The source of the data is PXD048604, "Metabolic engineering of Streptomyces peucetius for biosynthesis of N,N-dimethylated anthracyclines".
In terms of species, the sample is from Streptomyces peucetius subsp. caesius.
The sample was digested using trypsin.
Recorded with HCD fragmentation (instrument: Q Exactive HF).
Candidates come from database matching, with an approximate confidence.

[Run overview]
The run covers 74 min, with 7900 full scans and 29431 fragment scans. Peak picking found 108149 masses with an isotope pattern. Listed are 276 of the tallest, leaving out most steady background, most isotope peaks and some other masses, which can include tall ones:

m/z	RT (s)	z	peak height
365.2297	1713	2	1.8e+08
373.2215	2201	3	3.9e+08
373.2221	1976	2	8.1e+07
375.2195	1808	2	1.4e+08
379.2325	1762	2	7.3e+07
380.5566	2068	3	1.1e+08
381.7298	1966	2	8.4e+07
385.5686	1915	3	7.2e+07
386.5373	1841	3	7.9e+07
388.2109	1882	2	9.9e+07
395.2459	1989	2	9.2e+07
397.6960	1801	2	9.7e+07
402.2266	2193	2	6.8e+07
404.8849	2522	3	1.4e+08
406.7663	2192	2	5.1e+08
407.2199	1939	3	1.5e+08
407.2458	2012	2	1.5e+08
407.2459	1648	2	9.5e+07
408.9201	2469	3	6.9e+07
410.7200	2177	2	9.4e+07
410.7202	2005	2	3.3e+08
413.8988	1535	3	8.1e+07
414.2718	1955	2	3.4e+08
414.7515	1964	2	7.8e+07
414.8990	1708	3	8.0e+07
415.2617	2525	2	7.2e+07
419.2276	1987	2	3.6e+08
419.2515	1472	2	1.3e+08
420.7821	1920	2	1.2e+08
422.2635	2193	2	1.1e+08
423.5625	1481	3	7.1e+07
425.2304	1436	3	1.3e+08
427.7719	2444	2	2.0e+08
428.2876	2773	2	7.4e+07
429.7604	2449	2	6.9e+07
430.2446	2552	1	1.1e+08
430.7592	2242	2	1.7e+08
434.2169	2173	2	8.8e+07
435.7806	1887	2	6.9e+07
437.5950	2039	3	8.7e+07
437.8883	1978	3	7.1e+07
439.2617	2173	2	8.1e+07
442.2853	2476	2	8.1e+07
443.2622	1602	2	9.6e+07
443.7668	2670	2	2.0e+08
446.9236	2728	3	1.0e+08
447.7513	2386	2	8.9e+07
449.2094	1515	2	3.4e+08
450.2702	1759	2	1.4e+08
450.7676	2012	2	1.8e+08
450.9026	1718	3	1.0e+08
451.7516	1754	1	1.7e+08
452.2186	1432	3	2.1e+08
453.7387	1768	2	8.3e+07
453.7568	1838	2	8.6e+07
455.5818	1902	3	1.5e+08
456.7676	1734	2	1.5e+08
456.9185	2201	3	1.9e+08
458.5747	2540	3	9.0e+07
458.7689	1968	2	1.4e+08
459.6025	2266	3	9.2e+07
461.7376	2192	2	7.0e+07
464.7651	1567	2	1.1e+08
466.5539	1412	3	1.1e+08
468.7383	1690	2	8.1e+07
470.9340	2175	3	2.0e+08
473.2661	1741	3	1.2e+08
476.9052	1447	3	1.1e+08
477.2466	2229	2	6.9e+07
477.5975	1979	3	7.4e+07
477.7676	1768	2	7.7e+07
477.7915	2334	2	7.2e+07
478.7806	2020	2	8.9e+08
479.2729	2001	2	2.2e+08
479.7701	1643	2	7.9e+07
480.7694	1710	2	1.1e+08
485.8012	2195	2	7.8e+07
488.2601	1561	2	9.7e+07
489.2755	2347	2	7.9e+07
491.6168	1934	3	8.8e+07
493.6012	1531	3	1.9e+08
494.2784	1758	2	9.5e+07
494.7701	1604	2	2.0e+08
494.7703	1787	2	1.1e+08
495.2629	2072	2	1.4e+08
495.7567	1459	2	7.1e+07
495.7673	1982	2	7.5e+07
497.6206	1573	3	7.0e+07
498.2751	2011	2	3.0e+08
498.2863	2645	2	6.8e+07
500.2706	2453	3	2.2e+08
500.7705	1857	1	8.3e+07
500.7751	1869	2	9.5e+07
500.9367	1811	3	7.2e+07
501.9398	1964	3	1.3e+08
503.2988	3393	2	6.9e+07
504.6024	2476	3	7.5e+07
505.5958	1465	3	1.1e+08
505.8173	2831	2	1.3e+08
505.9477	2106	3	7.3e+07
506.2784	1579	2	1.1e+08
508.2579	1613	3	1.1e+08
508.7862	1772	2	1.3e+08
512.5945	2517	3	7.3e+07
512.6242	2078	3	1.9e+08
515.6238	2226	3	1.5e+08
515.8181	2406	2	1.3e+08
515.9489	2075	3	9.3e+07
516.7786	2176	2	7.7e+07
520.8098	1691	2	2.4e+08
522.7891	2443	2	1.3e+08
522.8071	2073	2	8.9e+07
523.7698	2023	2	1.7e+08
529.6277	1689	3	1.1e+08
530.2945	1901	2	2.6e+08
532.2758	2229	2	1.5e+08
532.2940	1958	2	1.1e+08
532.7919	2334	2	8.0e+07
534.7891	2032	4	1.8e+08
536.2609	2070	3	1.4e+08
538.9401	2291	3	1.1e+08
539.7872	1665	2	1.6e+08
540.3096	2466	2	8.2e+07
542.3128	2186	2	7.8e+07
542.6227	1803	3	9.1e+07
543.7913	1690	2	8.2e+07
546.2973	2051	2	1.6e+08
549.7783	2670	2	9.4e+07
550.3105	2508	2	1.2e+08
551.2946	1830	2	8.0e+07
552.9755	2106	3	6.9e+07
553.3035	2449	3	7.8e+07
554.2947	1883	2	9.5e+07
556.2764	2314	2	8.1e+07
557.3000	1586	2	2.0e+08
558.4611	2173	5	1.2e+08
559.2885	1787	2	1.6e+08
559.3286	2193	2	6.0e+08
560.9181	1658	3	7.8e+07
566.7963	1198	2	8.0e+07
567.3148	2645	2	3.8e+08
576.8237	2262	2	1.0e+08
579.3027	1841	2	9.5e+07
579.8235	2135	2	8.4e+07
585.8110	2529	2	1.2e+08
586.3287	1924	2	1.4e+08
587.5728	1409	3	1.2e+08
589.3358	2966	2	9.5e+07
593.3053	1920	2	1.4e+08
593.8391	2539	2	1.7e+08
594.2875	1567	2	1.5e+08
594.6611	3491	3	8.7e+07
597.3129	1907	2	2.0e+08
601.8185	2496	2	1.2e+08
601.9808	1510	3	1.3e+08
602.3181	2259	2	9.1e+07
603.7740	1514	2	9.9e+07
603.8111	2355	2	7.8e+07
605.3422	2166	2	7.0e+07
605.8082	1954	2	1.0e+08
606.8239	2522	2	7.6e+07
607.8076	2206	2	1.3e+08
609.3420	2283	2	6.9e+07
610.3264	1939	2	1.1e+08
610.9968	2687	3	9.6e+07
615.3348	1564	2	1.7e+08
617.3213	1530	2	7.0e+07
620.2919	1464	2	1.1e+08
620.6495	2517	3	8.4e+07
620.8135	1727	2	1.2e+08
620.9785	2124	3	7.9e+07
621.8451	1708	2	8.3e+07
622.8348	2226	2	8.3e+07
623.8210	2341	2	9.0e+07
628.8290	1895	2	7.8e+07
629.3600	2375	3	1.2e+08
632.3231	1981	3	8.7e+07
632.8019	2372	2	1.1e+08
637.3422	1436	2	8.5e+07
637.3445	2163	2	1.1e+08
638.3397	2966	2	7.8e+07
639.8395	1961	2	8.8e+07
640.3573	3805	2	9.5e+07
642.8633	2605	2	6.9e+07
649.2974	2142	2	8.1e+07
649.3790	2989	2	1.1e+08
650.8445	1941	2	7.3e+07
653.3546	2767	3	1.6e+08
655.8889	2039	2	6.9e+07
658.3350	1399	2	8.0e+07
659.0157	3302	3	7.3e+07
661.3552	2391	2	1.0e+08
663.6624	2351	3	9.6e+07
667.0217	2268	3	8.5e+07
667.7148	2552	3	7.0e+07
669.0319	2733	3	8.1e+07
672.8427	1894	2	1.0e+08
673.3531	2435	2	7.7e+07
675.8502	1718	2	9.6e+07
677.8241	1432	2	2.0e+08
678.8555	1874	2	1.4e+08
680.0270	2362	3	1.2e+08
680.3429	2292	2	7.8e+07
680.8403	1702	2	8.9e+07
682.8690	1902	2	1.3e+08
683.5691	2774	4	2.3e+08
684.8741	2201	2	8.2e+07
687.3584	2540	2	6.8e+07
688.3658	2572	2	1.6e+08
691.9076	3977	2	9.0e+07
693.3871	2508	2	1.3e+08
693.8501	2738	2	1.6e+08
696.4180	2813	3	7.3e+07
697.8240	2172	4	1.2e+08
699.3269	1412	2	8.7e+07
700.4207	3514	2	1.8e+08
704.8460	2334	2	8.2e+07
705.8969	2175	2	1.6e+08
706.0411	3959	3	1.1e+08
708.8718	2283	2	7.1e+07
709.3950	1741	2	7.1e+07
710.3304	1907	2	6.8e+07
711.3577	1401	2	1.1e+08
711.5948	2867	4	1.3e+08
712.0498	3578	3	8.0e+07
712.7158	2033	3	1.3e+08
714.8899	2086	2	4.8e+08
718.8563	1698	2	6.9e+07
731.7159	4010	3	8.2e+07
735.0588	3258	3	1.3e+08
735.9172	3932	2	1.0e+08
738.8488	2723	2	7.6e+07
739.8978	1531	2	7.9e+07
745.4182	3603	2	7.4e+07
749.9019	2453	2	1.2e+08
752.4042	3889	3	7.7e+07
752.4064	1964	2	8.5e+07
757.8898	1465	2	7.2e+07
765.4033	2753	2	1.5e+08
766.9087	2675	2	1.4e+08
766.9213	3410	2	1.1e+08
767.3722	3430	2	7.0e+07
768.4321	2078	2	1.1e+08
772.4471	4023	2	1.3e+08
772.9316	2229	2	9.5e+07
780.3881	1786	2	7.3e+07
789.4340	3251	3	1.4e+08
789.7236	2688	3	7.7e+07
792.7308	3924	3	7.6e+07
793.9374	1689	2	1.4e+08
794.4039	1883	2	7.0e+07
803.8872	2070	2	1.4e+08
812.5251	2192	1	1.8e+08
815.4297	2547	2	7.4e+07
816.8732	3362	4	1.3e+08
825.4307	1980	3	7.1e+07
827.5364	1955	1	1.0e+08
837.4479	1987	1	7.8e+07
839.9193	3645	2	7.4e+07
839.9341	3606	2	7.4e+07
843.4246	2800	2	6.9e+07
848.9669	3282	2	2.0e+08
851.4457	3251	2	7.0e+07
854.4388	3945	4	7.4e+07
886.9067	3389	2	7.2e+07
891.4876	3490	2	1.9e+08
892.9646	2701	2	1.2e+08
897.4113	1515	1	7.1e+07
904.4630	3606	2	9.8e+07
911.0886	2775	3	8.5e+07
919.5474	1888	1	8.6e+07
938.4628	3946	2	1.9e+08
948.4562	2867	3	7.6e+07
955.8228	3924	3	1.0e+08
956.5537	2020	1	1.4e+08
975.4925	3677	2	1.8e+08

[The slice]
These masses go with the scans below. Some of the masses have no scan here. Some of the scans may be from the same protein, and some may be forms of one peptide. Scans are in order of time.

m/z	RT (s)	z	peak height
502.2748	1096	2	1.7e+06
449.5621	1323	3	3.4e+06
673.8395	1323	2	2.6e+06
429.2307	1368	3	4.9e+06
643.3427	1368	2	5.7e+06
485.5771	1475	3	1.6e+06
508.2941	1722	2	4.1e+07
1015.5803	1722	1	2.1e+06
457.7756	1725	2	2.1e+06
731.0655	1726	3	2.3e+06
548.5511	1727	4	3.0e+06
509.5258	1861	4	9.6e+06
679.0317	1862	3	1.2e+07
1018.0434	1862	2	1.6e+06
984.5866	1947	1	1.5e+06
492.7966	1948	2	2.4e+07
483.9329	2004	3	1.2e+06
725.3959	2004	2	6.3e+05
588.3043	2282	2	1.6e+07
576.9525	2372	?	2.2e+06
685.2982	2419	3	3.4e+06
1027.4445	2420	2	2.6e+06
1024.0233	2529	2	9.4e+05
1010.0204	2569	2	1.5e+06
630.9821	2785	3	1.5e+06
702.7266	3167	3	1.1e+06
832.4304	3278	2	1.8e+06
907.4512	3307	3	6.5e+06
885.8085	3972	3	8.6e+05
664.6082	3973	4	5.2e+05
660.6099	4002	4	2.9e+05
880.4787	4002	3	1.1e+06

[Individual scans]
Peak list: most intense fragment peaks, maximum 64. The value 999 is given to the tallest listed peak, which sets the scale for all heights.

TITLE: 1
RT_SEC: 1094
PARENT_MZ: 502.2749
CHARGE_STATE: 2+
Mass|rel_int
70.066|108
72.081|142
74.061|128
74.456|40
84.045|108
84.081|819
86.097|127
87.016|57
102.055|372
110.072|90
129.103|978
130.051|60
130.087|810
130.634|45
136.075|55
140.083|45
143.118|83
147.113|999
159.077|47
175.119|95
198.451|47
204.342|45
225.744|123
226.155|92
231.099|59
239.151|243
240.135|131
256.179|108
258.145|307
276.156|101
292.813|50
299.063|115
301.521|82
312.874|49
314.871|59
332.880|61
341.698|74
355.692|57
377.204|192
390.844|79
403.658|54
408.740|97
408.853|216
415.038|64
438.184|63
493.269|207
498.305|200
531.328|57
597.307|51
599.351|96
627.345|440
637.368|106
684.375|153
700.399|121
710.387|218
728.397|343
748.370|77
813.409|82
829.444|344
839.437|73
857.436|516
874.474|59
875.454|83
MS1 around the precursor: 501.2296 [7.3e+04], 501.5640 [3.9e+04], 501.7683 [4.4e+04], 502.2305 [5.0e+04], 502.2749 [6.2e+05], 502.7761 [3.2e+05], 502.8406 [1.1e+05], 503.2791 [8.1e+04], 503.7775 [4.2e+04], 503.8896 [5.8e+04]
Interpreted peaks: 147.113 (y1) | 129.103 (y1-H2O) | 84.081 (imm(K-NH3)) | 130.087 (y1-NH3) | 857.436 (b7) | 627.345 (b5) | 102.055 (imm(E)) | 829.444 (a7) | 728.397 (b6) | 258.145 (y2-H2O) | 239.151 (b2-NH3) | 710.387 (b6-H2O) | 493.269 (p-H2O^2) | 498.305 (b4) | 377.204 (y3) | 72.081 (imm(V)) | 74.061 (imm(T)) | 86.097 (imm(L/I)) | 700.399 (a6) | 84.045 (imm(E-H2O)) | 256.179 (b2) | 276.156 (y2) | 599.351 (a5) | 748.370 (y6) | 839.437 (b7-H2O) | 231.099 (int. ET) | 355.692 (b6-H2O^2)
Ranked matches:
* VRIEETEK (high)
Source protein: DNA-directed RNA polymerase subunit beta' (rpoC, A0ABY6I9X6)

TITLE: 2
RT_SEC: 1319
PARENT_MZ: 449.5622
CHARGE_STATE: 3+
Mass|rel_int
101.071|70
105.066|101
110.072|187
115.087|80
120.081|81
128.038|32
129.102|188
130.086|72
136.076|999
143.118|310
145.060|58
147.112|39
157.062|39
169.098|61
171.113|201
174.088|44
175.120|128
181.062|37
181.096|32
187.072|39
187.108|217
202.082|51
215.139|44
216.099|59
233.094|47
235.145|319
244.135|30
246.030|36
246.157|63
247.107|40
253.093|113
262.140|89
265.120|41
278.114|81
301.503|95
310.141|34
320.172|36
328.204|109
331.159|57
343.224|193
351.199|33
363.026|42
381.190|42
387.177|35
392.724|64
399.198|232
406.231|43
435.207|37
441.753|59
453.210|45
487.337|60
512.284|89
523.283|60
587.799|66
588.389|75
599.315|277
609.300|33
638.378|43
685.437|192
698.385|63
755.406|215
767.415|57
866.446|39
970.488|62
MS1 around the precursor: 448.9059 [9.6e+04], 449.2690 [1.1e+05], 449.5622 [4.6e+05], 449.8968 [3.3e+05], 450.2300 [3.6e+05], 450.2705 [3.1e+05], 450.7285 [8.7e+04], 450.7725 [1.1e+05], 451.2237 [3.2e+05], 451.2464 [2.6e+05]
Interpreted peaks: 136.076 (imm(Y)) | 235.145 (a2) | 599.315 (y5) | 399.198 (y3) | 187.108 (int. VS) | 755.406 (y7) | 129.102 (y1-H2O) | 110.072 (imm(H)) | 253.093 (int. HD) | 262.140 (y2) | 512.284 (y4) | 278.114 (int. YN) | 130.086 (y1-NH3) | 101.071 (imm(Q)) | 698.385 (y6) | 970.488 (y9) | 169.098 (int. VS-H2O) | 216.099 (int. SQ) | 202.082 (int. NS) | 453.210 (int. SIHD) | 174.088 (int. NS-CO) | 381.190 (y3-H2O) | 147.112 (y1) | 866.446 (y8-NH3)
Ranked matches:
* VYNSQGVSIHDK (high)
Source protein: DNA-directed RNA polymerase subunit beta' (rpoC, A0ABY6I9X6)

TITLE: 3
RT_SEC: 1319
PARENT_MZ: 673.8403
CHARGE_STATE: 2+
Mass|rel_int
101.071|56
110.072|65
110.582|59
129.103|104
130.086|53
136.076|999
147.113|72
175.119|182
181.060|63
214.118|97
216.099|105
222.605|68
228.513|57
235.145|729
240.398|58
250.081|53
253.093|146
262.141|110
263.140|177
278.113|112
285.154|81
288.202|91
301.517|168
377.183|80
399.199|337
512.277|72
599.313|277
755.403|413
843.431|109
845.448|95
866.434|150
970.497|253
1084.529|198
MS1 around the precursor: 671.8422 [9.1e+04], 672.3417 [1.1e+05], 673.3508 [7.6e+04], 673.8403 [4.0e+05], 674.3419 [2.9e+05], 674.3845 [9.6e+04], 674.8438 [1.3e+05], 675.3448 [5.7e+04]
Same neutral mass as scan 2, at another charge and at about the same time. Shared peaks include that scan's y1, y2, y3, y4, y5, y7 and y9.
Interpreted peaks: 136.076 (imm(Y)) | 235.145 (a2) | 755.403 (y7) | 399.199 (y3) | 599.313 (y5) | 970.497 (y9) | 1084.529 (y10) | 263.140 (b2) | 866.434 (y8-NH3) | 253.093 (int. HD) | 278.113 (int. YN) | 262.141 (y2) | 216.099 (int. SQ) | 129.103 (y1-H2O) | 285.154 (int. QGV) | 377.183 (b3) | 512.277 (y4) | 147.113 (y1) | 110.072 (imm(H)) | 101.071 (imm(Q)) | 130.086 (y1-NH3)
Ranked matches:
* VYNSQGVSIHDK (high)
Source protein: DNA-directed RNA polymerase subunit beta' (rpoC, A0ABY6I9X6)

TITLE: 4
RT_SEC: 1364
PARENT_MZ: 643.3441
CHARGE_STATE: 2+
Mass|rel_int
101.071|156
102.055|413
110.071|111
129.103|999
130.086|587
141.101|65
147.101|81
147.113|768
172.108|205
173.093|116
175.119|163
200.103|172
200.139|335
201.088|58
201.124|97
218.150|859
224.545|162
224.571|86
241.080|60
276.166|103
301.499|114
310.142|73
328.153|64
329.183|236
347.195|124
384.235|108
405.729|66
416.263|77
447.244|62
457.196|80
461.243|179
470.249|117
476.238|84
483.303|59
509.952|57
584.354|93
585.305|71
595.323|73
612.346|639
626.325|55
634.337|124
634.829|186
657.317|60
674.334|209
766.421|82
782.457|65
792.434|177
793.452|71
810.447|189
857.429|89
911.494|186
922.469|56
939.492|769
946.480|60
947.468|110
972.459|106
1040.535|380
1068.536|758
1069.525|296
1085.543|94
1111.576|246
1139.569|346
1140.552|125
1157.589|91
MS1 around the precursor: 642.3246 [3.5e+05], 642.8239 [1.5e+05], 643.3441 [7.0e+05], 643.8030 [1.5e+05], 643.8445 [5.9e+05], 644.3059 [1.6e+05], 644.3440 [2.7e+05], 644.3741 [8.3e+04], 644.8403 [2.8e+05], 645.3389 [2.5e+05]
Interpreted peaks: 129.103 (y1-H2O) | 218.150 (y2) | 939.492 (b8) | 147.113 (y1) | 1068.536 (b9) | 612.346 (b5) | 130.086 (y1-NH3) | 102.055 (imm(E)) | 1040.535 (y9-H2O) | 1139.569 (b10) | 200.139 (a2) | 1111.576 (a10) | 329.183 (y3-H2O) | 674.334 (y6) | 810.447 (b7) | 634.829 (p-NH3^2) | 911.494 (a8) | 461.243 (b8-H2O^2) | 792.434 (b7-H2O) | 347.195 (y3) | 634.337 (p-H2O^2) | 470.249 (b8^2) | 173.093 (int. EA-CO) | 384.235 (b3) | 201.124 (y2-NH3) | 584.354 (a5) | 476.238 (y4) | 457.196 (int. EPTE) | 595.323 (b5-NH3) | 310.142 (int. EPT-H2O) | 405.729 (b7^2) | 782.457 (a7) | 328.153 (int. EPT) | 657.317 (y6-NH3) | 483.303 (b4) | 201.088 (int. EA) | 922.469 (b8-NH3)
Ranked matches:
* NIRVEPTEEAK (high)
Source protein: DNA-directed RNA polymerase subunit beta' (rpoC, A0ABY6I9X6)

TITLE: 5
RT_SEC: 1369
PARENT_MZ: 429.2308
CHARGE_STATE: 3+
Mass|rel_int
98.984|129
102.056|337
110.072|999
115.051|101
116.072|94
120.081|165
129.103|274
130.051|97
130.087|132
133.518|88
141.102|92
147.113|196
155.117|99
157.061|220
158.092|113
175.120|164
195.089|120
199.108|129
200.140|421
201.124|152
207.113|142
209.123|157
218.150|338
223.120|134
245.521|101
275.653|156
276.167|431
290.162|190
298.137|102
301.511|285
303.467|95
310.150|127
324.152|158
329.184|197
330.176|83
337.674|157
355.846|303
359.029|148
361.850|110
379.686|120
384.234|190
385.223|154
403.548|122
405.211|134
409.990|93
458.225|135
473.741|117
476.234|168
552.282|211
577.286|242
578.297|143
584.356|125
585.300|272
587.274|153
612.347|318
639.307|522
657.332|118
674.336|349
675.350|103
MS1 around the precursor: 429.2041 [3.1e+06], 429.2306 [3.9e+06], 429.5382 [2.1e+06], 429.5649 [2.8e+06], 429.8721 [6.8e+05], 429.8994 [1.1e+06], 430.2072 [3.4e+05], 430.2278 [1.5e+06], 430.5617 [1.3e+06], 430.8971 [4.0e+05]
The same neutral mass as scan 4, in a different charge state and at about the same time. The peaks in common include scan 4's b3, b5, y1, y2, y4 and y6.
Interpreted peaks: 200.140 (a2) | 674.336 (y6) | 218.150 (y2) | 102.056 (imm(E)) | 612.347 (b5) | 129.103 (y1-H2O) | 577.286 (y5) | 329.184 (y3-H2O) | 147.113 (y1) | 384.234 (b3) | 476.234 (y4) | 337.674 (y6^2) | 201.124 (y2-NH3) | 458.225 (y4-H2O) | 130.087 (y1-NH3) | 584.356 (a5)
Ranked matches:
* NIRVEPTEEAK (high)
Source protein: DNA-directed RNA polymerase subunit beta' (rpoC, A0ABY6I9X6)

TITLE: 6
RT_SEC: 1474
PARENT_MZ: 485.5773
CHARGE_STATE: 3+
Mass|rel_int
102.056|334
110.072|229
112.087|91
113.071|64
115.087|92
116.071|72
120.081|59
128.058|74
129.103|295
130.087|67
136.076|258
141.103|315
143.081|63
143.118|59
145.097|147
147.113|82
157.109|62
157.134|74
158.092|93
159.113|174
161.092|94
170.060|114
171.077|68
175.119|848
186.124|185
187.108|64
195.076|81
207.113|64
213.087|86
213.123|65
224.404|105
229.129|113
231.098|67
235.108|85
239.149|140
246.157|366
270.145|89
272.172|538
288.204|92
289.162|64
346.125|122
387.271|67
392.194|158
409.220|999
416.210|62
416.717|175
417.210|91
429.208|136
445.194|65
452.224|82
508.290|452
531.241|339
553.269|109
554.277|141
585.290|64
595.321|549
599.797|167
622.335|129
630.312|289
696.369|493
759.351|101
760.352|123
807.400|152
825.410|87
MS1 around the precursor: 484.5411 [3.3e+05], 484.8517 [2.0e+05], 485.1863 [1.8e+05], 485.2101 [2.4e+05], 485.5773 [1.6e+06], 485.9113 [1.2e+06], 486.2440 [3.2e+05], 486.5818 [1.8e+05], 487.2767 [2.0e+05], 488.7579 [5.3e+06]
Interpreted peaks: 409.220 (y3) | 175.119 (y1) | 595.321 (y5) | 696.369 (y6) | 508.290 (y4) | 246.157 (y2) | 531.241 (b4) | 102.056 (imm(E)) | 630.312 (b5) | 136.076 (imm(Y)) | 186.124 (b1) | 159.113 (int. SV-CO) | 392.194 (y3-NH3) | 807.400 (y7-H2O) | 346.125 (int. TED) | 229.129 (y2-NH3) | 759.351 (b6) | 158.092 (y1-NH3) | 112.087 (imm(R-NH3)) | 270.145 (b2-NH3) | 825.410 (y7) | 213.087 (int. TE-H2O) | 235.108 (int. YA) | 231.098 (int. TE) | 445.194 (int. TEDV) | 289.162 (y5-H2O^2) | 207.113 (int. YA-CO) | 187.108 (int. SV) | 157.109 (y1-H2O) | 416.210 (b3)
Ranked matches:
* [+57.0215]-KTEDVETSVYAR (medium)
* K[+57.0215]TEDVETSVYAR (very low)
Same sequence; the site is what is uncertain.
Source protein: DNA-directed RNA polymerase subunit beta' (rpoC, A0ABY6I9X6)

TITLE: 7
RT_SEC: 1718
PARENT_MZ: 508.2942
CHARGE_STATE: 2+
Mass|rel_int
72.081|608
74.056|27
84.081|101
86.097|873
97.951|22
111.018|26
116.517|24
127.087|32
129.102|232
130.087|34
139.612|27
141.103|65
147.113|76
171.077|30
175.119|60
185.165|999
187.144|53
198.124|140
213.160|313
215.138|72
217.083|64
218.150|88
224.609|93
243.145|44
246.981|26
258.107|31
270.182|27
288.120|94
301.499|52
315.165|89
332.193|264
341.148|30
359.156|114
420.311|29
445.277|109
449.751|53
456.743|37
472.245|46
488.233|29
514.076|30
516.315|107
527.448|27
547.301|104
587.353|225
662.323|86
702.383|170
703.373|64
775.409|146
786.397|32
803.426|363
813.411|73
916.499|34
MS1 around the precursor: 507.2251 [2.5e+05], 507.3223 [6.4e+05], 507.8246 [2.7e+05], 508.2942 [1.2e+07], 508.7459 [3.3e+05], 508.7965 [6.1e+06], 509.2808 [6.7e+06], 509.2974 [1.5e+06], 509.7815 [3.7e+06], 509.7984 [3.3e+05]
Interpreted peaks: 185.165 (a2) | 86.097 (imm(L/I)) | 72.081 (imm(V)) | 803.426 (y8) | 213.160 (b2) | 332.193 (y3) | 129.102 (y1-H2O) | 587.353 (y6) | 702.383 (y7) | 359.156 (int. TDAA) | 445.277 (y4) | 516.315 (y5) | 84.081 (imm(K-NH3)) | 288.120 (int. TDA) | 315.165 (y3-NH3) | 218.150 (y2) | 147.113 (y1) | 215.138 (int. LT) | 217.083 (int. TD) | 449.751 (y9-H2O^2) | 187.144 (int. LT-CO) | 130.087 (y1-NH3) | 786.397 (y8-NH3) | 258.107 (int. DAA)
Ranked matches:
* VLTDAAINAK (high)
Source protein: DNA-directed RNA polymerase subunit beta' (rpoC, A0ABY6I9X6)

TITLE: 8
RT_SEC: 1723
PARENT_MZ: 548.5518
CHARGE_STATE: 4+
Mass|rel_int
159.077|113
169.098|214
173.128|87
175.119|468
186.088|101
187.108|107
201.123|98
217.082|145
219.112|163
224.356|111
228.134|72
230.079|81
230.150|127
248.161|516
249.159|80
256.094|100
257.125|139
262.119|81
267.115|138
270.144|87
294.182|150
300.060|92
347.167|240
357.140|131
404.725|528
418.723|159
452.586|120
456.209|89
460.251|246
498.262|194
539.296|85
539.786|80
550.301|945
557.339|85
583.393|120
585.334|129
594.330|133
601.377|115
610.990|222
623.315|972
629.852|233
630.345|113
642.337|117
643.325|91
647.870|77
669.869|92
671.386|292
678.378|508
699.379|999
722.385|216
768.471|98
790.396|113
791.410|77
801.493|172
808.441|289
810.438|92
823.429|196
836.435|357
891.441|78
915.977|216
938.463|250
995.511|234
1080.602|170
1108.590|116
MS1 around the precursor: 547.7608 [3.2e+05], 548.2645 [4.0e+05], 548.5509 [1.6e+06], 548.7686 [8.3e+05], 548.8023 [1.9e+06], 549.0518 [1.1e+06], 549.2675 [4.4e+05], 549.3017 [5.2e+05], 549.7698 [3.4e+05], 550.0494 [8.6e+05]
Interpreted peaks: 699.379 (b7) | 248.161 (y2) | 678.378 (y13^2) | 836.435 (b8) | 671.386 (a7) | 808.441 (a8) | 629.852 (y12^2) | 610.990 (b18^3) | 915.977 (b18^2) | 418.723 (b8^2) | 594.330 (y11^2) | 585.334 (b5) | 230.150 (y2-H2O) | 452.586 (y13^3) | 201.123 (y4-NH3^2) | 669.869 (y13-NH3^2) | 557.339 (a5)
Ranked matches:
* RVVTEGGHPASGRPQLMGITK (fairly high)
Source protein: DNA-directed RNA polymerase subunit beta' (rpoC, A0ABY6I9X6)

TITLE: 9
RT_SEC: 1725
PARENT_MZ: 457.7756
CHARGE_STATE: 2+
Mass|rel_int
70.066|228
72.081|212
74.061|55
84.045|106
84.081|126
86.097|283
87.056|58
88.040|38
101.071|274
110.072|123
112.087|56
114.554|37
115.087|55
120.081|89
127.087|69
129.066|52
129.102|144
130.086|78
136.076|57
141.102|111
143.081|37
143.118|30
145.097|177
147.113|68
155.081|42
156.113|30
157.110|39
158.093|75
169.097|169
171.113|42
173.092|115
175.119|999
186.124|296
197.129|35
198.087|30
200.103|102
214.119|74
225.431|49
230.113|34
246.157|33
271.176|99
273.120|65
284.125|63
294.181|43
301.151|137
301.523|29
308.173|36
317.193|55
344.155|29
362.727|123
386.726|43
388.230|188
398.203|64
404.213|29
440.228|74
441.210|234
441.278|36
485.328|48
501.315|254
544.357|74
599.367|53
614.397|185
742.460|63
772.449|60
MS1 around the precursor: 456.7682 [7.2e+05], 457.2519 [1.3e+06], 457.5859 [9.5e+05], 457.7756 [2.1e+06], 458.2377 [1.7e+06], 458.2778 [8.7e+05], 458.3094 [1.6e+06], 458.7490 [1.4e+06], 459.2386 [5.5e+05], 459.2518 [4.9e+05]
Interpreted peaks: 175.119 (y1) | 86.097 (imm(L/I)) | 101.071 (imm(Q)) | 501.315 (y5) | 388.230 (y4) | 614.397 (y6) | 145.097 (a2) | 301.151 (b3) | 173.092 (b2) | 84.045 (imm(Q-NH3)) | 158.093 (y1-NH3) | 214.119 (int. AAA) | 284.125 (b3-NH3) | 742.460 (y7) | 112.087 (imm(R-NH3)) | 317.193 (y3) | 74.061 (a1) | 155.081 (b2-H2O) | 157.110 (y1-H2O) | 246.157 (y2)
Ranked matches:
* TAQLIAAAR (high)
Source protein: 4-hydroxy-tetrahydrodipicolinate reductase (dapB, A0ABY6ICP3)

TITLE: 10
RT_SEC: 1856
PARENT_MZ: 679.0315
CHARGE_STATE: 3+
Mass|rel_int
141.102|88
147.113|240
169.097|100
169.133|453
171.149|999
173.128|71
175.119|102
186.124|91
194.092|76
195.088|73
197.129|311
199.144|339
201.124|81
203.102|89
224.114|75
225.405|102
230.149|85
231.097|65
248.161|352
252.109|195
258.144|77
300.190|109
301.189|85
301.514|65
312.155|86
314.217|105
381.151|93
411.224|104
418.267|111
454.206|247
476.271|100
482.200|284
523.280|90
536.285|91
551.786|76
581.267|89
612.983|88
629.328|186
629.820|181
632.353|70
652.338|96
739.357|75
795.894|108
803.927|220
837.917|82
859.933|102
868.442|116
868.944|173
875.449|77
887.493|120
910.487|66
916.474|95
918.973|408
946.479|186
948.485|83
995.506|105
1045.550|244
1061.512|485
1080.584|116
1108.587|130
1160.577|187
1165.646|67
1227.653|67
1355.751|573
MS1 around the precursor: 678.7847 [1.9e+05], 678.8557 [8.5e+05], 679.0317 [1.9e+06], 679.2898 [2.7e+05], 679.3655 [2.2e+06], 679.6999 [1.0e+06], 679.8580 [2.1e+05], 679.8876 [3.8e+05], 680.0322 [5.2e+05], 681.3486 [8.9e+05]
Interpreted peaks: 171.149 (a2) | 1355.751 (y13) | 918.973 (y18^2) | 248.161 (y2) | 199.144 (b2) | 147.113 (y1) | 803.927 (y16^2) | 252.109 (int. GGH) | 868.944 (y17^2 M+1) | 887.493 (y8) | 868.442 (y17^2) | 418.267 (y4) | 300.190 (b3) | 411.224 (b4-H2O) | 859.933 (y17-NH3^2) | 381.151 (int. EGGH) | 612.983 (y18^3) | 230.149 (y2-H2O) | 837.917 (b17^2) | 201.124 (y4-NH3^2)
Ranked matches:
* VVTEGGHPASGRPQLMGITK (fairly high)
Source protein: DNA-directed RNA polymerase subunit beta' (rpoC, A0ABY6I9X6)
Another precursor seems to contribute: VPVDANEGVSIEK/2 at m/z 678.86, with 197.129 (b2) | 476.271 (y4) | 875.449 (y8) | 946.479 (y9) | 1061.512 (y10) | 1160.577 (y11)

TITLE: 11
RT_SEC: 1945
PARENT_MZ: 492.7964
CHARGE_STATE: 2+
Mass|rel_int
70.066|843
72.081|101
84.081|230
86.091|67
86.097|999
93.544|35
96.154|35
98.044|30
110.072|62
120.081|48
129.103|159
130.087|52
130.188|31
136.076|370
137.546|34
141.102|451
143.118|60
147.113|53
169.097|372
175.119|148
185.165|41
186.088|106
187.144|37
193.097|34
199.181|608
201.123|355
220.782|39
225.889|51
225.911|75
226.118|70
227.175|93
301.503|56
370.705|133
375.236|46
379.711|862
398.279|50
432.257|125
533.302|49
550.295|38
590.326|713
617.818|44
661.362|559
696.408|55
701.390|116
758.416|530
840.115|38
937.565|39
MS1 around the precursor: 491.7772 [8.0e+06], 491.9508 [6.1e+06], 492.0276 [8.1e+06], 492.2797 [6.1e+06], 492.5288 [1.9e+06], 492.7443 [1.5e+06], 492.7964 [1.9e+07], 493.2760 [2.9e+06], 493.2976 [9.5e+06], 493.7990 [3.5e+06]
Interpreted peaks: 86.097 (imm(L/I)) | 379.711 (y8^2) | 70.066 (imm(P)) | 590.326 (y6) | 199.181 (a2) | 661.362 (y7) | 758.416 (y8) | 141.102 (int. PA-CO) | 169.097 (int. PA) | 201.123 (int. LS) | 175.119 (y1) | 370.705 (y8-H2O^2) | 432.257 (y4) | 227.175 (b2) | 226.118 (int. PAG) | 533.302 (y5) | 375.236 (y3)
Ranked matches:
* LIPAGTGLSR (high)
Source protein: DNA-directed RNA polymerase subunit beta' (rpoC, A0ABY6I9X6)

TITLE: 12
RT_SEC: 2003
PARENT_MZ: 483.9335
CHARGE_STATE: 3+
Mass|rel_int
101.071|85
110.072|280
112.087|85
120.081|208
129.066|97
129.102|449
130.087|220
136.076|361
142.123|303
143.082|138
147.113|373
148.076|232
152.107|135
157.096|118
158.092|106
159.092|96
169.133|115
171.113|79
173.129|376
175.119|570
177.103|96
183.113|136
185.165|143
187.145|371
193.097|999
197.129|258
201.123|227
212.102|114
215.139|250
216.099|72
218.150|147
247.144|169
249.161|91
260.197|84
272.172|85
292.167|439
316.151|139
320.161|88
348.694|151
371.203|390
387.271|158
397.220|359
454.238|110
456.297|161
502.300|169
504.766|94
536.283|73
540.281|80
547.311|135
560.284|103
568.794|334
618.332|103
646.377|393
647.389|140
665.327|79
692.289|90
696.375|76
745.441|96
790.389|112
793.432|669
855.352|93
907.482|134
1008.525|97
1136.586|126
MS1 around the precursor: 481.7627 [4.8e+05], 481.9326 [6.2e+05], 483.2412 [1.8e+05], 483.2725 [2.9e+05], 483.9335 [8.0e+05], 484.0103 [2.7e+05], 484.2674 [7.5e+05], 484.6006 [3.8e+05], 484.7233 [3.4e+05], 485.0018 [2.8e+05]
Interpreted peaks: 793.432 (y6) | 175.119 (y1) | 187.145 (a2) | 397.220 (y6^2) | 568.794 (y10^2) | 110.072 (imm(H)) | 197.129 (b2-H2O) | 215.139 (b2) | 502.300 (y4) | 387.271 (y3) | 348.694 (y5^2) | 907.482 (y7) | 1136.586 (y10) | 454.238 (y7^2) | 158.092 (y1-NH3) | 618.332 (y11^2) | 560.284 (y10-NH3^2) | 1008.525 (y8) | 504.766 (y8^2) | 112.087 (imm(R-NH3)) | 540.281 (y9^2) | 696.375 (y5)
Ranked matches:
* LTVGATNPH[+57.0215]DVLR (fairly high)
Source protein: DNA-directed RNA polymerase subunit beta' (rpoC, A0ABY6I9X6)

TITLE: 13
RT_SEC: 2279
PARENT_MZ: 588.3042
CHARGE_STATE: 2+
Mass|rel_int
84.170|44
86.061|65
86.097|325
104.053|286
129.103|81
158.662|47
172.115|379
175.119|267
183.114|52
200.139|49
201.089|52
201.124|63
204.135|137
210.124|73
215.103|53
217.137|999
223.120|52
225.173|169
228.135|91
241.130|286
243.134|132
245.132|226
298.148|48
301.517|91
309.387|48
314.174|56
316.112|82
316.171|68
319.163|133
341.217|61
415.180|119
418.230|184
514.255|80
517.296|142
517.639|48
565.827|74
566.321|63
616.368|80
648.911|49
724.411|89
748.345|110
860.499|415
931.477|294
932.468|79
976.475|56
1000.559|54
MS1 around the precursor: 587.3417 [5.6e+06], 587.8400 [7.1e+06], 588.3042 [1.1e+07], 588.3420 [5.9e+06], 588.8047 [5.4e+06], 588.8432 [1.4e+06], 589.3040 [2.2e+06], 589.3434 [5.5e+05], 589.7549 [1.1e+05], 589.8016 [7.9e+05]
Interpreted peaks: 217.137 (a2) | 86.097 (imm(L/I)) | 931.477 (y9) | 104.053 (imm(M)) | 245.132 (b2) | 418.230 (y4) | 517.296 (y5) | 204.135 (y2) | 319.163 (y3) | 415.180 (int. AEDV) | 316.112 (int. AED) | 129.103 (y1-H2O) | 616.368 (y6) | 316.171 (b3) | 314.174 (int. LAE) | 215.103 (int. DV) | 201.089 (int. AE)
Ranked matches:
* MLAEDVVVDGK (high)
Source protein: DNA-directed RNA polymerase subunit beta' (rpoC, A0ABY6I9X6)

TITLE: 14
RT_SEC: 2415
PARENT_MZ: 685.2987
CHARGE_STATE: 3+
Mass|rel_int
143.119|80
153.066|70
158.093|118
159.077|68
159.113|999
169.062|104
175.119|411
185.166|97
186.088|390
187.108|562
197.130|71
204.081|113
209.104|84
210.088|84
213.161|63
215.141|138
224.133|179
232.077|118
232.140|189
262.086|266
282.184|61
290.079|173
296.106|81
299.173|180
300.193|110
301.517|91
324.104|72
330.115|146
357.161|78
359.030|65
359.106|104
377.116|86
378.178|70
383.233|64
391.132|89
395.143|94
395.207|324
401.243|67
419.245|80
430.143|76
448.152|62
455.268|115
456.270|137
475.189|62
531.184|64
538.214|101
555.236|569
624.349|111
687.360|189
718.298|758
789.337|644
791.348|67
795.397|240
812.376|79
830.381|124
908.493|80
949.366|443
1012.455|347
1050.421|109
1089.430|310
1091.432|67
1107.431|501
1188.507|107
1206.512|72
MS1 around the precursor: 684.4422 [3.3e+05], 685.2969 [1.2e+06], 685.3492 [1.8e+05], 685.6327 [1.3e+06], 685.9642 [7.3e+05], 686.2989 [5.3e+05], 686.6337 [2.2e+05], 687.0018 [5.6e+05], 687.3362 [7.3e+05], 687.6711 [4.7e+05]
Interpreted peaks: 159.113 (a2) | 718.298 (y5) | 789.337 (y6) | 555.236 (y4) | 187.108 (b2) | 1107.431 (y9) | 949.366 (y7) | 175.119 (y1) | 395.207 (y3) | 1089.430 (y9-H2O) | 262.086 (int. TC[+57.0215]) | 232.140 (y2) | 290.079 (int. C[+57.0215]E) | 215.141 (int. LT) | 830.381 (b8-H2O) | 232.077 (int. C[+57.0215]A) | 158.093 (y1-NH3) | 204.081 (int. C[+57.0215]A-CO) | 300.193 (b3) | 1050.421 (y8) | 1188.507 (y10-H2O) | 359.106 (int. C[+57.0215]ES-H2O) | 538.214 (y4-NH3) | 185.166 (int. VL-CO) | 391.132 (int. TC[+57.0215]E) | 377.116 (int. C[+57.0215]ES) | 296.106 (int. YC[+57.0215]-CO) | 324.104 (int. YC[+57.0215]) | 1206.512 (y10) | 197.130 (int. LT-H2O) | 378.178 (y3-NH3) | 159.077 (int. SA) | 401.243 (b4) | 383.233 (b4-H2O) | 213.161 (int. VL) | 475.189 (y7^2) | 448.152 (int. C[+57.0215]ESA) | 282.184 (b3-H2O)
Ranked matches:
* SVLTC[+57.0215]ESAVGTC[+57.0215]AYC[+57.0215]YGR (high)
Source protein: DNA-directed RNA polymerase subunit beta' (rpoC, A0ABY6I9X6)

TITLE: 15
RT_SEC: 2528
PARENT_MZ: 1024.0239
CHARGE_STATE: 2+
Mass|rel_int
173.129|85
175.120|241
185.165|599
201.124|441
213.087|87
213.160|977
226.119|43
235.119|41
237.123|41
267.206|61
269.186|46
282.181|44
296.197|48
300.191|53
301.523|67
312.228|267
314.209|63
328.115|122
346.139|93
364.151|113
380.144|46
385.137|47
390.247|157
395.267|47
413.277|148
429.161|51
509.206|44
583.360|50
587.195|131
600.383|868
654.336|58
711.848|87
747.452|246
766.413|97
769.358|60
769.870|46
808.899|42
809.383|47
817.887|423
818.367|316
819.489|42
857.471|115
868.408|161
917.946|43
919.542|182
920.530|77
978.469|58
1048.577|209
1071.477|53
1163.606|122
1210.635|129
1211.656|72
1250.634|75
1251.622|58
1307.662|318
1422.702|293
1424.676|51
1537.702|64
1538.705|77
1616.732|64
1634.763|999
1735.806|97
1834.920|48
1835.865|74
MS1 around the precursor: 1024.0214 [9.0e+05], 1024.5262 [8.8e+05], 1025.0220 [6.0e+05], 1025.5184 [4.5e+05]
Interpreted peaks: 1634.763 (y15) | 213.160 (b2) | 600.383 (y5) | 185.165 (a2) | 201.124 (int. VT) | 817.887 (y15^2) | 1307.662 (y12) | 1422.702 (y13) | 312.228 (b3) | 747.452 (y6) | 175.120 (y1) | 1048.577 (y9) | 919.542 (y8) | 868.408 (y16^2) | 390.247 (y3) | 413.277 (b4) | 587.195 (int. PDDGSD) | 328.115 (int. PDD) | 1163.606 (y10) | 1735.806 (y16) | 711.848 (y13^2) | 213.087 (int. PD) | 173.129 (int. VT-CO) | 1538.705 (y14 M+1) | 1250.634 (y11) | 1537.702 (y14) | 769.358 (y14^2) | 654.336 (y12^2) | 300.191 (int. VVT) | 429.161 (int. TPDD) | 583.360 (y5-NH3) | 385.137 (int. PDDG) | 809.383 (y15-NH3^2) | 395.267 (b4-H2O) | 282.181 (int. VVT-H2O) | 917.946 (y17^2)
Ranked matches:
* IVVTPDDGSDETAFPISKR (low)
* LVVTPDDGSDETAFPISKR (low)
These differ only by I and L, which have the same mass.
Source protein: DNA-directed RNA polymerase subunit beta' (rpoC, A0ABY6I9X6)

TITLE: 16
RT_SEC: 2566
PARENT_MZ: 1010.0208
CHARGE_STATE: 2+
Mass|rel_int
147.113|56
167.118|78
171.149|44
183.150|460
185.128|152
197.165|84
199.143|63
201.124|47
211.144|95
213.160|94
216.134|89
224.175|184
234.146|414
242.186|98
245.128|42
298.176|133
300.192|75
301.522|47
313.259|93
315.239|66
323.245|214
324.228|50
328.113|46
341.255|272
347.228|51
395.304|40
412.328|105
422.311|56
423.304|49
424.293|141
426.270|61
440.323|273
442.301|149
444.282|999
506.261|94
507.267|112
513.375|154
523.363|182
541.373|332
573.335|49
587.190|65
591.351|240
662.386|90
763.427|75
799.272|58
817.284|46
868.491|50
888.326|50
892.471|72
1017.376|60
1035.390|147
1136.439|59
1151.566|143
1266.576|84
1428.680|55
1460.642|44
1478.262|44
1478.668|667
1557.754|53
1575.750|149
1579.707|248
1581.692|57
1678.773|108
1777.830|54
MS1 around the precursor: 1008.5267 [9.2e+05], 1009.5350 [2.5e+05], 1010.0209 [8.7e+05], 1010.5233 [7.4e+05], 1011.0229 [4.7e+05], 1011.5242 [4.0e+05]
Interpreted peaks: 444.282 (y4) | 1478.668 (y14) | 183.150 (int. PI-CO) | 234.146 (y2) | 541.373 (b5) | 440.323 (b4) | 341.255 (b3) | 1579.707 (y15) | 591.351 (y5) | 323.245 (b3-H2O) | 224.175 (b2-H2O) | 523.363 (b5-H2O) | 513.375 (a5) | 1575.750 (b15) | 1151.566 (y11) | 298.176 (int. VTP) | 1678.773 (y16) | 412.328 (a4) | 242.186 (b2) | 211.144 (int. PI) | 213.160 (int. IV) | 313.259 (a3) | 662.386 (y6) | 216.134 (y2-H2O) | 1266.576 (y12) | 763.427 (y7) | 300.192 (int. VVT) | 892.471 (y8) | 587.190 (int. PDDGSD) | 199.143 (int. VV) | 426.270 (y4-H2O) | 422.311 (b4-H2O) | 147.113 (y1) | 1428.680 (b14) | 1777.830 (y17) | 1557.754 (b15-H2O) | 347.228 (y3) | 868.491 (b8) | 324.228 (b3-NH3) | 423.304 (b4-NH3) | 573.335 (y5-H2O) | 201.124 (int. VT) | 328.113 (int. PDD) | 1460.642 (y14-H2O) | 171.149 (int. VV-CO) | 245.128 (int. FP)
Ranked matches:
* KIVVTPDDGSDETAFPISK (low)
* KLVVTPDDGSDETAFPISK (low)
These differ only by I and L, which have the same mass.
Source protein: DNA-directed RNA polymerase subunit beta' (rpoC, A0ABY6I9X6)

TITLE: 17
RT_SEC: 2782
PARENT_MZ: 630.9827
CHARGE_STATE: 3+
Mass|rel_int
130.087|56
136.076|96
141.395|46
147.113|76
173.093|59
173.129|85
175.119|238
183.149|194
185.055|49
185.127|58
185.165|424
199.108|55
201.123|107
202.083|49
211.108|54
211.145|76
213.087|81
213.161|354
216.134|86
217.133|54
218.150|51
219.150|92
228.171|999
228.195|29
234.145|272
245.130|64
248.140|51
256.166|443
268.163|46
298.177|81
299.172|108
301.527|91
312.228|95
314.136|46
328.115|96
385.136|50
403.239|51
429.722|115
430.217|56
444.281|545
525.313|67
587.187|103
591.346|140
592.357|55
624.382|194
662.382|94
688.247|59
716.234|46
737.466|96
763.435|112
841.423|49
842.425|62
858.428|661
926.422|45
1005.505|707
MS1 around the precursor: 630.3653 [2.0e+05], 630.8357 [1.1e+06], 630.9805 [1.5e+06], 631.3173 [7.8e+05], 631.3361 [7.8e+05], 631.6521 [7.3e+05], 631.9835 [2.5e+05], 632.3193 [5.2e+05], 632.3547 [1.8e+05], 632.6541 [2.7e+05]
Interpreted peaks: 444.281 (y4) | 185.165 (a2) | 213.161 (b2) | 234.145 (y2) | 591.346 (y5) | 763.435 (y7) | 328.115 (int. PDD) | 312.228 (b3) | 662.382 (y6) | 216.134 (y2-H2O) | 298.177 (int. VTP) | 147.113 (y1) | 130.087 (y1-NH3) | 385.136 (int. PDDG) | 314.136 (int. TPD)
Ranked matches:
* IVVTPDDGSDETAFPISK (low)
* LVVTPDDGSDETAFPISK (low)
These differ only by I and L, which have the same mass.
Source protein: DNA-directed RNA polymerase subunit beta' (rpoC, A0ABY6I9X6)

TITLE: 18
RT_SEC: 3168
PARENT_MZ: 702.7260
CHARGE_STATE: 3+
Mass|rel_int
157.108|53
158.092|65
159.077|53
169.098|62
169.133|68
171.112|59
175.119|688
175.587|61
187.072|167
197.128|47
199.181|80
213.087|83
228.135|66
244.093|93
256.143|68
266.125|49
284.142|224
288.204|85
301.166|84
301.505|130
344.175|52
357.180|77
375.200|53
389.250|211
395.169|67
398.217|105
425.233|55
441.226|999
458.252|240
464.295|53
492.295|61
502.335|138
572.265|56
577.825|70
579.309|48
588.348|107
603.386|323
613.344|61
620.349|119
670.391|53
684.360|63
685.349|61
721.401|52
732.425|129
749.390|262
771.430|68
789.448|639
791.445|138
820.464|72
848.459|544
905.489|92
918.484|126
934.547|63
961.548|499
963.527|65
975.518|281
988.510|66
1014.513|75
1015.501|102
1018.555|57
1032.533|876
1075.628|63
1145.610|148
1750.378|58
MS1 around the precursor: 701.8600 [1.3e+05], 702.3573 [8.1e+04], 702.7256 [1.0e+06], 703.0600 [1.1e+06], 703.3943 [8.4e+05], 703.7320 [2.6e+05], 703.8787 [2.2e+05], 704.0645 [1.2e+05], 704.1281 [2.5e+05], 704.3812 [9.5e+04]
Interpreted peaks: 1032.533 (y10) | 175.119 (y1) | 789.448 (y7) | 848.459 (b8) | 961.548 (b9) | 603.386 (y5) | 975.518 (y9) | 749.390 (b7) | 389.250 (y3) | 187.072 (int. GE) | 1145.610 (y11) | 502.335 (y4) | 732.425 (y6) | 918.484 (y8) | 620.349 (b6) | 1015.501 (y10-NH3) | 244.093 (int. GGE) | 288.204 (y2) | 1014.513 (y10-H2O) | 820.464 (a8) | 771.430 (y7-H2O) | 395.169 (int. HQE) | 228.135 (int. LGG) | 158.092 (y1-NH3) | 492.295 (b5) | 171.112 (b2) | 464.295 (a5) | 157.108 (y1-H2O) | 375.200 (b7^2) | 670.391 (y13-H2O^2) | 159.077 (int. GE-CO) | 721.401 (a7) | 266.125 (int. HQ)
Ranked matches:
* GLLAHQEVLLGGEGETLTIR (high)
Source protein: 4-hydroxy-tetrahydrodipicolinate reductase (dapB, A0ABY6ICP3)

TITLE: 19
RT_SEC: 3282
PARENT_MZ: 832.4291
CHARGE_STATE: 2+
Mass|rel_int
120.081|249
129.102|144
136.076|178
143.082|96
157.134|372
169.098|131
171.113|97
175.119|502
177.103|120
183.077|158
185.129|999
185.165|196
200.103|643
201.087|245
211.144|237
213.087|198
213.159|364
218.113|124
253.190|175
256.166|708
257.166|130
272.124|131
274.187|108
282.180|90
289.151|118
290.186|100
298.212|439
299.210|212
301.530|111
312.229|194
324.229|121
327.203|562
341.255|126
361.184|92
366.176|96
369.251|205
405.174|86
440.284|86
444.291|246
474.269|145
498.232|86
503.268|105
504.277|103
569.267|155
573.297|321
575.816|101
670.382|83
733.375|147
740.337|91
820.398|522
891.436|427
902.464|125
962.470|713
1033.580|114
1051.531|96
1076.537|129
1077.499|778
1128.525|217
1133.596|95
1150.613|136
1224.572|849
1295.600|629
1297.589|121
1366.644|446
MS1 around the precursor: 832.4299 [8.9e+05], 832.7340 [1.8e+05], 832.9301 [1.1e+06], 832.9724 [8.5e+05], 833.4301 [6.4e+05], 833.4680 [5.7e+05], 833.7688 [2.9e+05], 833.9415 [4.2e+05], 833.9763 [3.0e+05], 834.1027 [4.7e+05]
Interpreted peaks: 185.129 (b2) | 1224.572 (y11) | 1077.499 (y10) | 962.470 (y9) | 256.166 (int. AIA) | 1295.600 (y12) | 327.203 (int. AIAA) | 820.398 (y7) | 175.119 (y1) | 1366.644 (y13) | 298.212 (b3) | 891.436 (y8) | 157.134 (a2) | 213.159 (int. LV) | 120.081 (imm(F)) | 444.291 (y4) | 369.251 (b4) | 185.165 (int. LV-CO) | 733.375 (y6) | 257.166 (y2-NH3) | 341.255 (a4) | 274.187 (y2) | 171.113 (int. GL) | 143.082 (int. AA) | 405.174 (int. AAFD) | 440.284 (b5)
Ranked matches:
* LAIAAFDAASC[+57.0215]EGLVR (high)

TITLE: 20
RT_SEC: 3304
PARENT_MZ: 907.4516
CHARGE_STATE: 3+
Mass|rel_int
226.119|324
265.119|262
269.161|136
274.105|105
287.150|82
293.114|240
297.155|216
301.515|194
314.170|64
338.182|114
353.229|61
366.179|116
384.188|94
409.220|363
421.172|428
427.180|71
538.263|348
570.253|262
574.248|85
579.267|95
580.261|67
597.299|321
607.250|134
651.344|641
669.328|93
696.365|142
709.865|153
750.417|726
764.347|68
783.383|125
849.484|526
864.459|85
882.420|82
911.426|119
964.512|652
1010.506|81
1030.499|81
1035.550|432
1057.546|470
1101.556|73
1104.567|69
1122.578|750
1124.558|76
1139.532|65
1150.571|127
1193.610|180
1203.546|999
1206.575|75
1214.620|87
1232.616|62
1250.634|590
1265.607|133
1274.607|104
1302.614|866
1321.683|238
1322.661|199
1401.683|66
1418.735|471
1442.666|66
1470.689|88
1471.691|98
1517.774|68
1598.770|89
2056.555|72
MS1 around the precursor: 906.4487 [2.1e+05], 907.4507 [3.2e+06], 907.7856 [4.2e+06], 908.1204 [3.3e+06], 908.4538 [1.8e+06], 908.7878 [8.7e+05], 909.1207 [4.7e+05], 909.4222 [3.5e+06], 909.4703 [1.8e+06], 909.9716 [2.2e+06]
Interpreted peaks: 1203.546 (b9) | 1302.614 (b10) | 1122.578 (y10) | 750.417 (y6) | 964.512 (y8) | 651.344 (y5) | 1250.634 (y12) | 849.484 (y7) | 1418.735 (y14) | 1057.546 (y20^2) | 1035.550 (y9) | 421.172 (b3) | 409.220 (y3) | 538.263 (y4) | 226.119 (int. PAG) | 597.299 (int. PVRED) | 265.119 (a2) | 293.114 (b2) | 1321.683 (y13) | 297.155 (int. PAGA) | 1193.610 (y11) | 709.865 (y14^2) | 696.365 (int. PVREDV) | 607.250 (b4) | 1150.571 (y21^2) | 338.182 (y2) | 274.105 (int. SAD) | 1471.691 (b12 M+1) | 384.188 (int. PAGAS) | 1598.770 (b14) | 1470.689 (b12) | 1214.620 (y22^2) | 1104.567 (y10-H2O) | 1517.774 (y15) | 1401.683 (y14-NH3) | 314.170 (int. DVV) | 1232.616 (y12-H2O) | 353.229 (int. PVR)
Ranked matches:
* YEQWPVREDVPAGASADVVLEAYR (high)

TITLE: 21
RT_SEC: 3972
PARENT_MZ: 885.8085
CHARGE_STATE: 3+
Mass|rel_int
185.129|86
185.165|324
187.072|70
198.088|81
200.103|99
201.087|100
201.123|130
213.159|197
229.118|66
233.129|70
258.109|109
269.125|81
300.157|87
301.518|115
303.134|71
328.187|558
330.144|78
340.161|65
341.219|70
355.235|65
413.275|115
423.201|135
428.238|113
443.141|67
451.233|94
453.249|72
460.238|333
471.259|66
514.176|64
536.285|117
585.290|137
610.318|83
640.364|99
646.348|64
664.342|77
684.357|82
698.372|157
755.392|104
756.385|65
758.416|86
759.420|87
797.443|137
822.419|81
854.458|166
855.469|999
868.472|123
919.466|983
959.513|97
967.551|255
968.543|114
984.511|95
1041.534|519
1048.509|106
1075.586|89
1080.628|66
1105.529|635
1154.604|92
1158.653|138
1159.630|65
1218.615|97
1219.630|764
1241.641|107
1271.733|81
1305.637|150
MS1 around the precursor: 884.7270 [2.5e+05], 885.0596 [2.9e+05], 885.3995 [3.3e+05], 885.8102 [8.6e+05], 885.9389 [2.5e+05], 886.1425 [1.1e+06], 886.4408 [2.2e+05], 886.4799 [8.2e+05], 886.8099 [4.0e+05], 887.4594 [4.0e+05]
Interpreted peaks: 855.469 (y8-CH4SO) | 919.466 (y8) | 1105.529 (y10) | 328.187 (b3) | 1041.534 (y10-CH4SO) | 460.238 (y8^2) | 185.165 (a2) | 967.551 (b10) | 213.159 (b2) | 854.458 (b9) | 698.372 (b7) | 1305.637 (y12) | 797.443 (b8) | 423.201 (y3) | 201.123 (int. SI) | 536.285 (y4) | 428.238 (y8-CH4SO^2) | 258.109 (int. GEA) | 1241.641 (y12-CH4SO) | 1048.509 (y9) | 201.087 (int. EA) | 200.103 (int. AQ) | 1218.615 (y11) | 984.511 (y9-CH4SO) | 451.233 (y8-H2O^2) | 300.157 (int. IGE) | 758.416 (y7-CH4SO) | 185.129 (int. IA) | 822.419 (y7) | 664.342 (y5) | 341.219 (int. AVGI) | 187.072 (int. GE) | 1080.628 (b11) | 229.118 (int. DI) | 355.235 (int. GIIA)
Ranked matches:
* LVDIGEAVGIIAAQSIGEPGTQLTM[+15.9949]R (high)
Source protein: DNA-directed RNA polymerase subunit beta' (rpoC, A0ABY6I9X6)

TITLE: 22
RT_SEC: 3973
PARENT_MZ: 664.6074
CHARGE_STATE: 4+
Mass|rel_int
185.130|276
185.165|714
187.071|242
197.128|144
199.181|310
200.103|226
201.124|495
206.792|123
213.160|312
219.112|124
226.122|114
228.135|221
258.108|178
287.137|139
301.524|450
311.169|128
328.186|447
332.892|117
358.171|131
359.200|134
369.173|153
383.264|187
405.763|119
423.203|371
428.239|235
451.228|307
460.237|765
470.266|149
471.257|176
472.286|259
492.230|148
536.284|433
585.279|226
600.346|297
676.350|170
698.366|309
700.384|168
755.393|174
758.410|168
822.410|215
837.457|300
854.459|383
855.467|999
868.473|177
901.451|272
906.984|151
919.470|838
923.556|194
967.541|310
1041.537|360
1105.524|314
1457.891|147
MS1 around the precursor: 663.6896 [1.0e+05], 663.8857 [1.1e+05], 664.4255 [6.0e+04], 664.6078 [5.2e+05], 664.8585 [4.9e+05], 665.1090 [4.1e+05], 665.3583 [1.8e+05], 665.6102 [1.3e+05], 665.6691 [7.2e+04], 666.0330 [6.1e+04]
Same neutral mass as scan 21, in a different charge state and at about the same time. The peaks in common include that scan's b9, b10, y3, y4, y7, y8, y8^2 and y10.
Interpreted peaks: 855.467 (y8-CH4SO) | 919.470 (y8) | 460.237 (y8^2) | 185.165 (a2) | 201.124 (int. SI) | 328.186 (b3) | 536.284 (y4) | 854.459 (b9) | 423.203 (y3) | 1041.537 (y10-CH4SO) | 1105.524 (y10) | 213.160 (b2) | 967.541 (b10) | 698.366 (b7) | 451.228 (y8-H2O^2) | 600.346 (y5-CH4SO) | 185.130 (int. IA) | 901.451 (y8-H2O) | 472.286 (y4-CH4SO) | 187.071 (int. GE) | 428.239 (y8-CH4SO^2) | 200.103 (int. AQ) | 228.135 (int. AVG) | 822.410 (y7) | 383.264 (int. VGII) | 258.108 (int. GEA) | 758.410 (y7-CH4SO) | 287.137 (int. AQS) | 359.200 (y3-CH4SO) | 358.171 (int. AAQS)
Ranked matches:
* LVDIGEAVGIIAAQSIGEPGTQLTM[+15.9949]R (fairly high)
Source protein: DNA-directed RNA polymerase subunit beta' (rpoC, A0ABY6I9X6)

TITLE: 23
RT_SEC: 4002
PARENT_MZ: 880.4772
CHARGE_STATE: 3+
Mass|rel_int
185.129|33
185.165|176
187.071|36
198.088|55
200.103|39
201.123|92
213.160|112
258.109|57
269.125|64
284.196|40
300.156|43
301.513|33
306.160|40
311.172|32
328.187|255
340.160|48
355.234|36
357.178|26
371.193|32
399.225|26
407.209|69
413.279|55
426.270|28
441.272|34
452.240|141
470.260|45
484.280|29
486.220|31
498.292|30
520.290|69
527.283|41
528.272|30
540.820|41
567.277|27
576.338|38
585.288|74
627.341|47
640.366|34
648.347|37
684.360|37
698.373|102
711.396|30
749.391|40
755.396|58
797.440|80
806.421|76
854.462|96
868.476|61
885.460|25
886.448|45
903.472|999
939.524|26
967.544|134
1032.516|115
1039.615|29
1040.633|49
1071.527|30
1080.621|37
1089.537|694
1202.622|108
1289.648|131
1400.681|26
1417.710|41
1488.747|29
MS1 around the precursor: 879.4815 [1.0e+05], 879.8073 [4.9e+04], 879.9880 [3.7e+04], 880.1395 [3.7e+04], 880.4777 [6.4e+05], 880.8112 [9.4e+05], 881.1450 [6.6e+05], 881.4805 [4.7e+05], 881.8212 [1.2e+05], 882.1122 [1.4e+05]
Relative to scan 22, this peptide measures about 15.99 Da lighter. The peaks in common include that scan's b2, b3, b7, b9 and b10. Shifted by that mass, divided by the ion's charge: scan 22's y3 to 407.209, y4 to 520.290, y7 to 806.421, y8 to 903.472, y8^2 to 452.240.
Interpreted peaks: 903.472 (y8) | 1089.537 (y10) | 328.187 (b3) | 185.165 (a2) | 452.240 (y8^2) | 967.544 (b10) | 1289.648 (y12) | 1032.516 (y9) | 213.160 (b2) | 1202.622 (y11) | 698.373 (b7) | 854.462 (b9) | 201.123 (int. SI) | 797.440 (b8) | 806.421 (y7) | 407.209 (y3) | 520.290 (y4) | 258.109 (int. GEA) | 413.279 (a4) | 627.341 (b6) | 886.448 (y8-NH3) | 300.156 (int. IGE) | 1417.710 (y13) | 284.196 (int. GII) | 306.160 (y2) | 749.391 (y6) | 200.103 (int. AQ) | 648.347 (y5) | 1080.621 (b11) | 355.234 (int. GIIA) | 187.071 (int. GE) | 441.272 (b4) | 185.129 (int. IA) | 371.193 (int. IGEA) | 1071.527 (y10-H2O) | 498.292 (b5) | 1488.747 (y14) | 357.178 (int. GEAV) | 1400.681 (y13-NH3) | 885.460 (y8-H2O)
Ranked matches:
* LVDIGEAVGIIAAQSIGEPGTQLTMR (high)
Source protein: DNA-directed RNA polymerase subunit beta' (rpoC, A0ABY6I9X6)

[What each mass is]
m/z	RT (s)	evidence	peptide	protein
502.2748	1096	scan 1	VRIEETEK	rpoC
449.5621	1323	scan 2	VYNSQGVSIHDK	rpoC
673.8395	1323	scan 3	VYNSQGVSIHDK	rpoC
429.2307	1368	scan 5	NIRVEPTEEAK	rpoC
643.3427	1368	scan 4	NIRVEPTEEAK	rpoC
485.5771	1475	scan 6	[+57.0215]-KTEDVETSVYAR (site uncertain)	rpoC
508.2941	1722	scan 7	VLTDAAINAK	rpoC
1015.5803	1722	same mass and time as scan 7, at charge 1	VLTDAAINAK	rpoC
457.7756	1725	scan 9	TAQLIAAAR	dapB
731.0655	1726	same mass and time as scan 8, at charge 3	RVVTEGGHPASGRPQLMGITK	rpoC
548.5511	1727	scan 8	RVVTEGGHPASGRPQLMGITK	rpoC
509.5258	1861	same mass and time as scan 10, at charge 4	VVTEGGHPASGRPQLMGITK	rpoC
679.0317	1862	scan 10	VVTEGGHPASGRPQLMGITK	rpoC
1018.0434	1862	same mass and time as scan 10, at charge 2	VVTEGGHPASGRPQLMGITK	rpoC
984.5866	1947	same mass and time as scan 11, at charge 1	LIPAGTGLSR	rpoC
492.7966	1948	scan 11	LIPAGTGLSR	rpoC
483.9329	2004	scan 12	LTVGATNPH[+57.0215]DVLR	rpoC
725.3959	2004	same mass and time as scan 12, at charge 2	LTVGATNPH[+57.0215]DVLR	rpoC
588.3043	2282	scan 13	MLAEDVVVDGK	rpoC
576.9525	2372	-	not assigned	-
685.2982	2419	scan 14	SVLTC[+57.0215]ESAVGTC[+57.0215]AYC[+57.0215]YGR	rpoC
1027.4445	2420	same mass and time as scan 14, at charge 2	SVLTC[+57.0215]ESAVGTC[+57.0215]AYC[+57.0215]YGR	rpoC
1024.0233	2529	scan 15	IVVTPDDGSDETAFPISKR (I or L uncertain)	rpoC
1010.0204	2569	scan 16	KIVVTPDDGSDETAFPISK (I or L uncertain)	rpoC
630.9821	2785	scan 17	IVVTPDDGSDETAFPISK (I or L uncertain)	rpoC
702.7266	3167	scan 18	GLLAHQEVLLGGEGETLTIR	dapB
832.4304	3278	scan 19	LAIAAFDAASC[+57.0215]EGLVR	-
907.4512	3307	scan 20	YEQWPVREDVPAGASADVVLEAYR	-
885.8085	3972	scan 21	LVDIGEAVGIIAAQSIGEPGTQLTM[+15.9949]R	rpoC
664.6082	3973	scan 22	LVDIGEAVGIIAAQSIGEPGTQLTM[+15.9949]R	rpoC
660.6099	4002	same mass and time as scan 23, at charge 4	LVDIGEAVGIIAAQSIGEPGTQLTMR	rpoC
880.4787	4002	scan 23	LVDIGEAVGIIAAQSIGEPGTQLTMR	rpoC

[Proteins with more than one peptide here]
- Scans 1, 2, 3, 4, 5, 6, 7, 8, 10, 11, 12, 13, 14, 15, 16, 17, 21, 22 and 23: 15 peptides of DNA-directed RNA polymerase subunit beta' (rpoC, A0ABY6I9X6). These scans cover residues 907-929, 958-975, 982-1007, 1048-1055, 1058-1077, 1094-1106, 1124-1135, 1175-1195, 1215-1224, 1240-1249 and 1252-1262 of its 1299 residues.
- Scans 9 and 18: 2 peptides of 4-hydroxy-tetrahydrodipicolinate reductase (dapB, A0ABY6ICP3). These scans cover residues 150-158 and 194-213 of its 250 residues.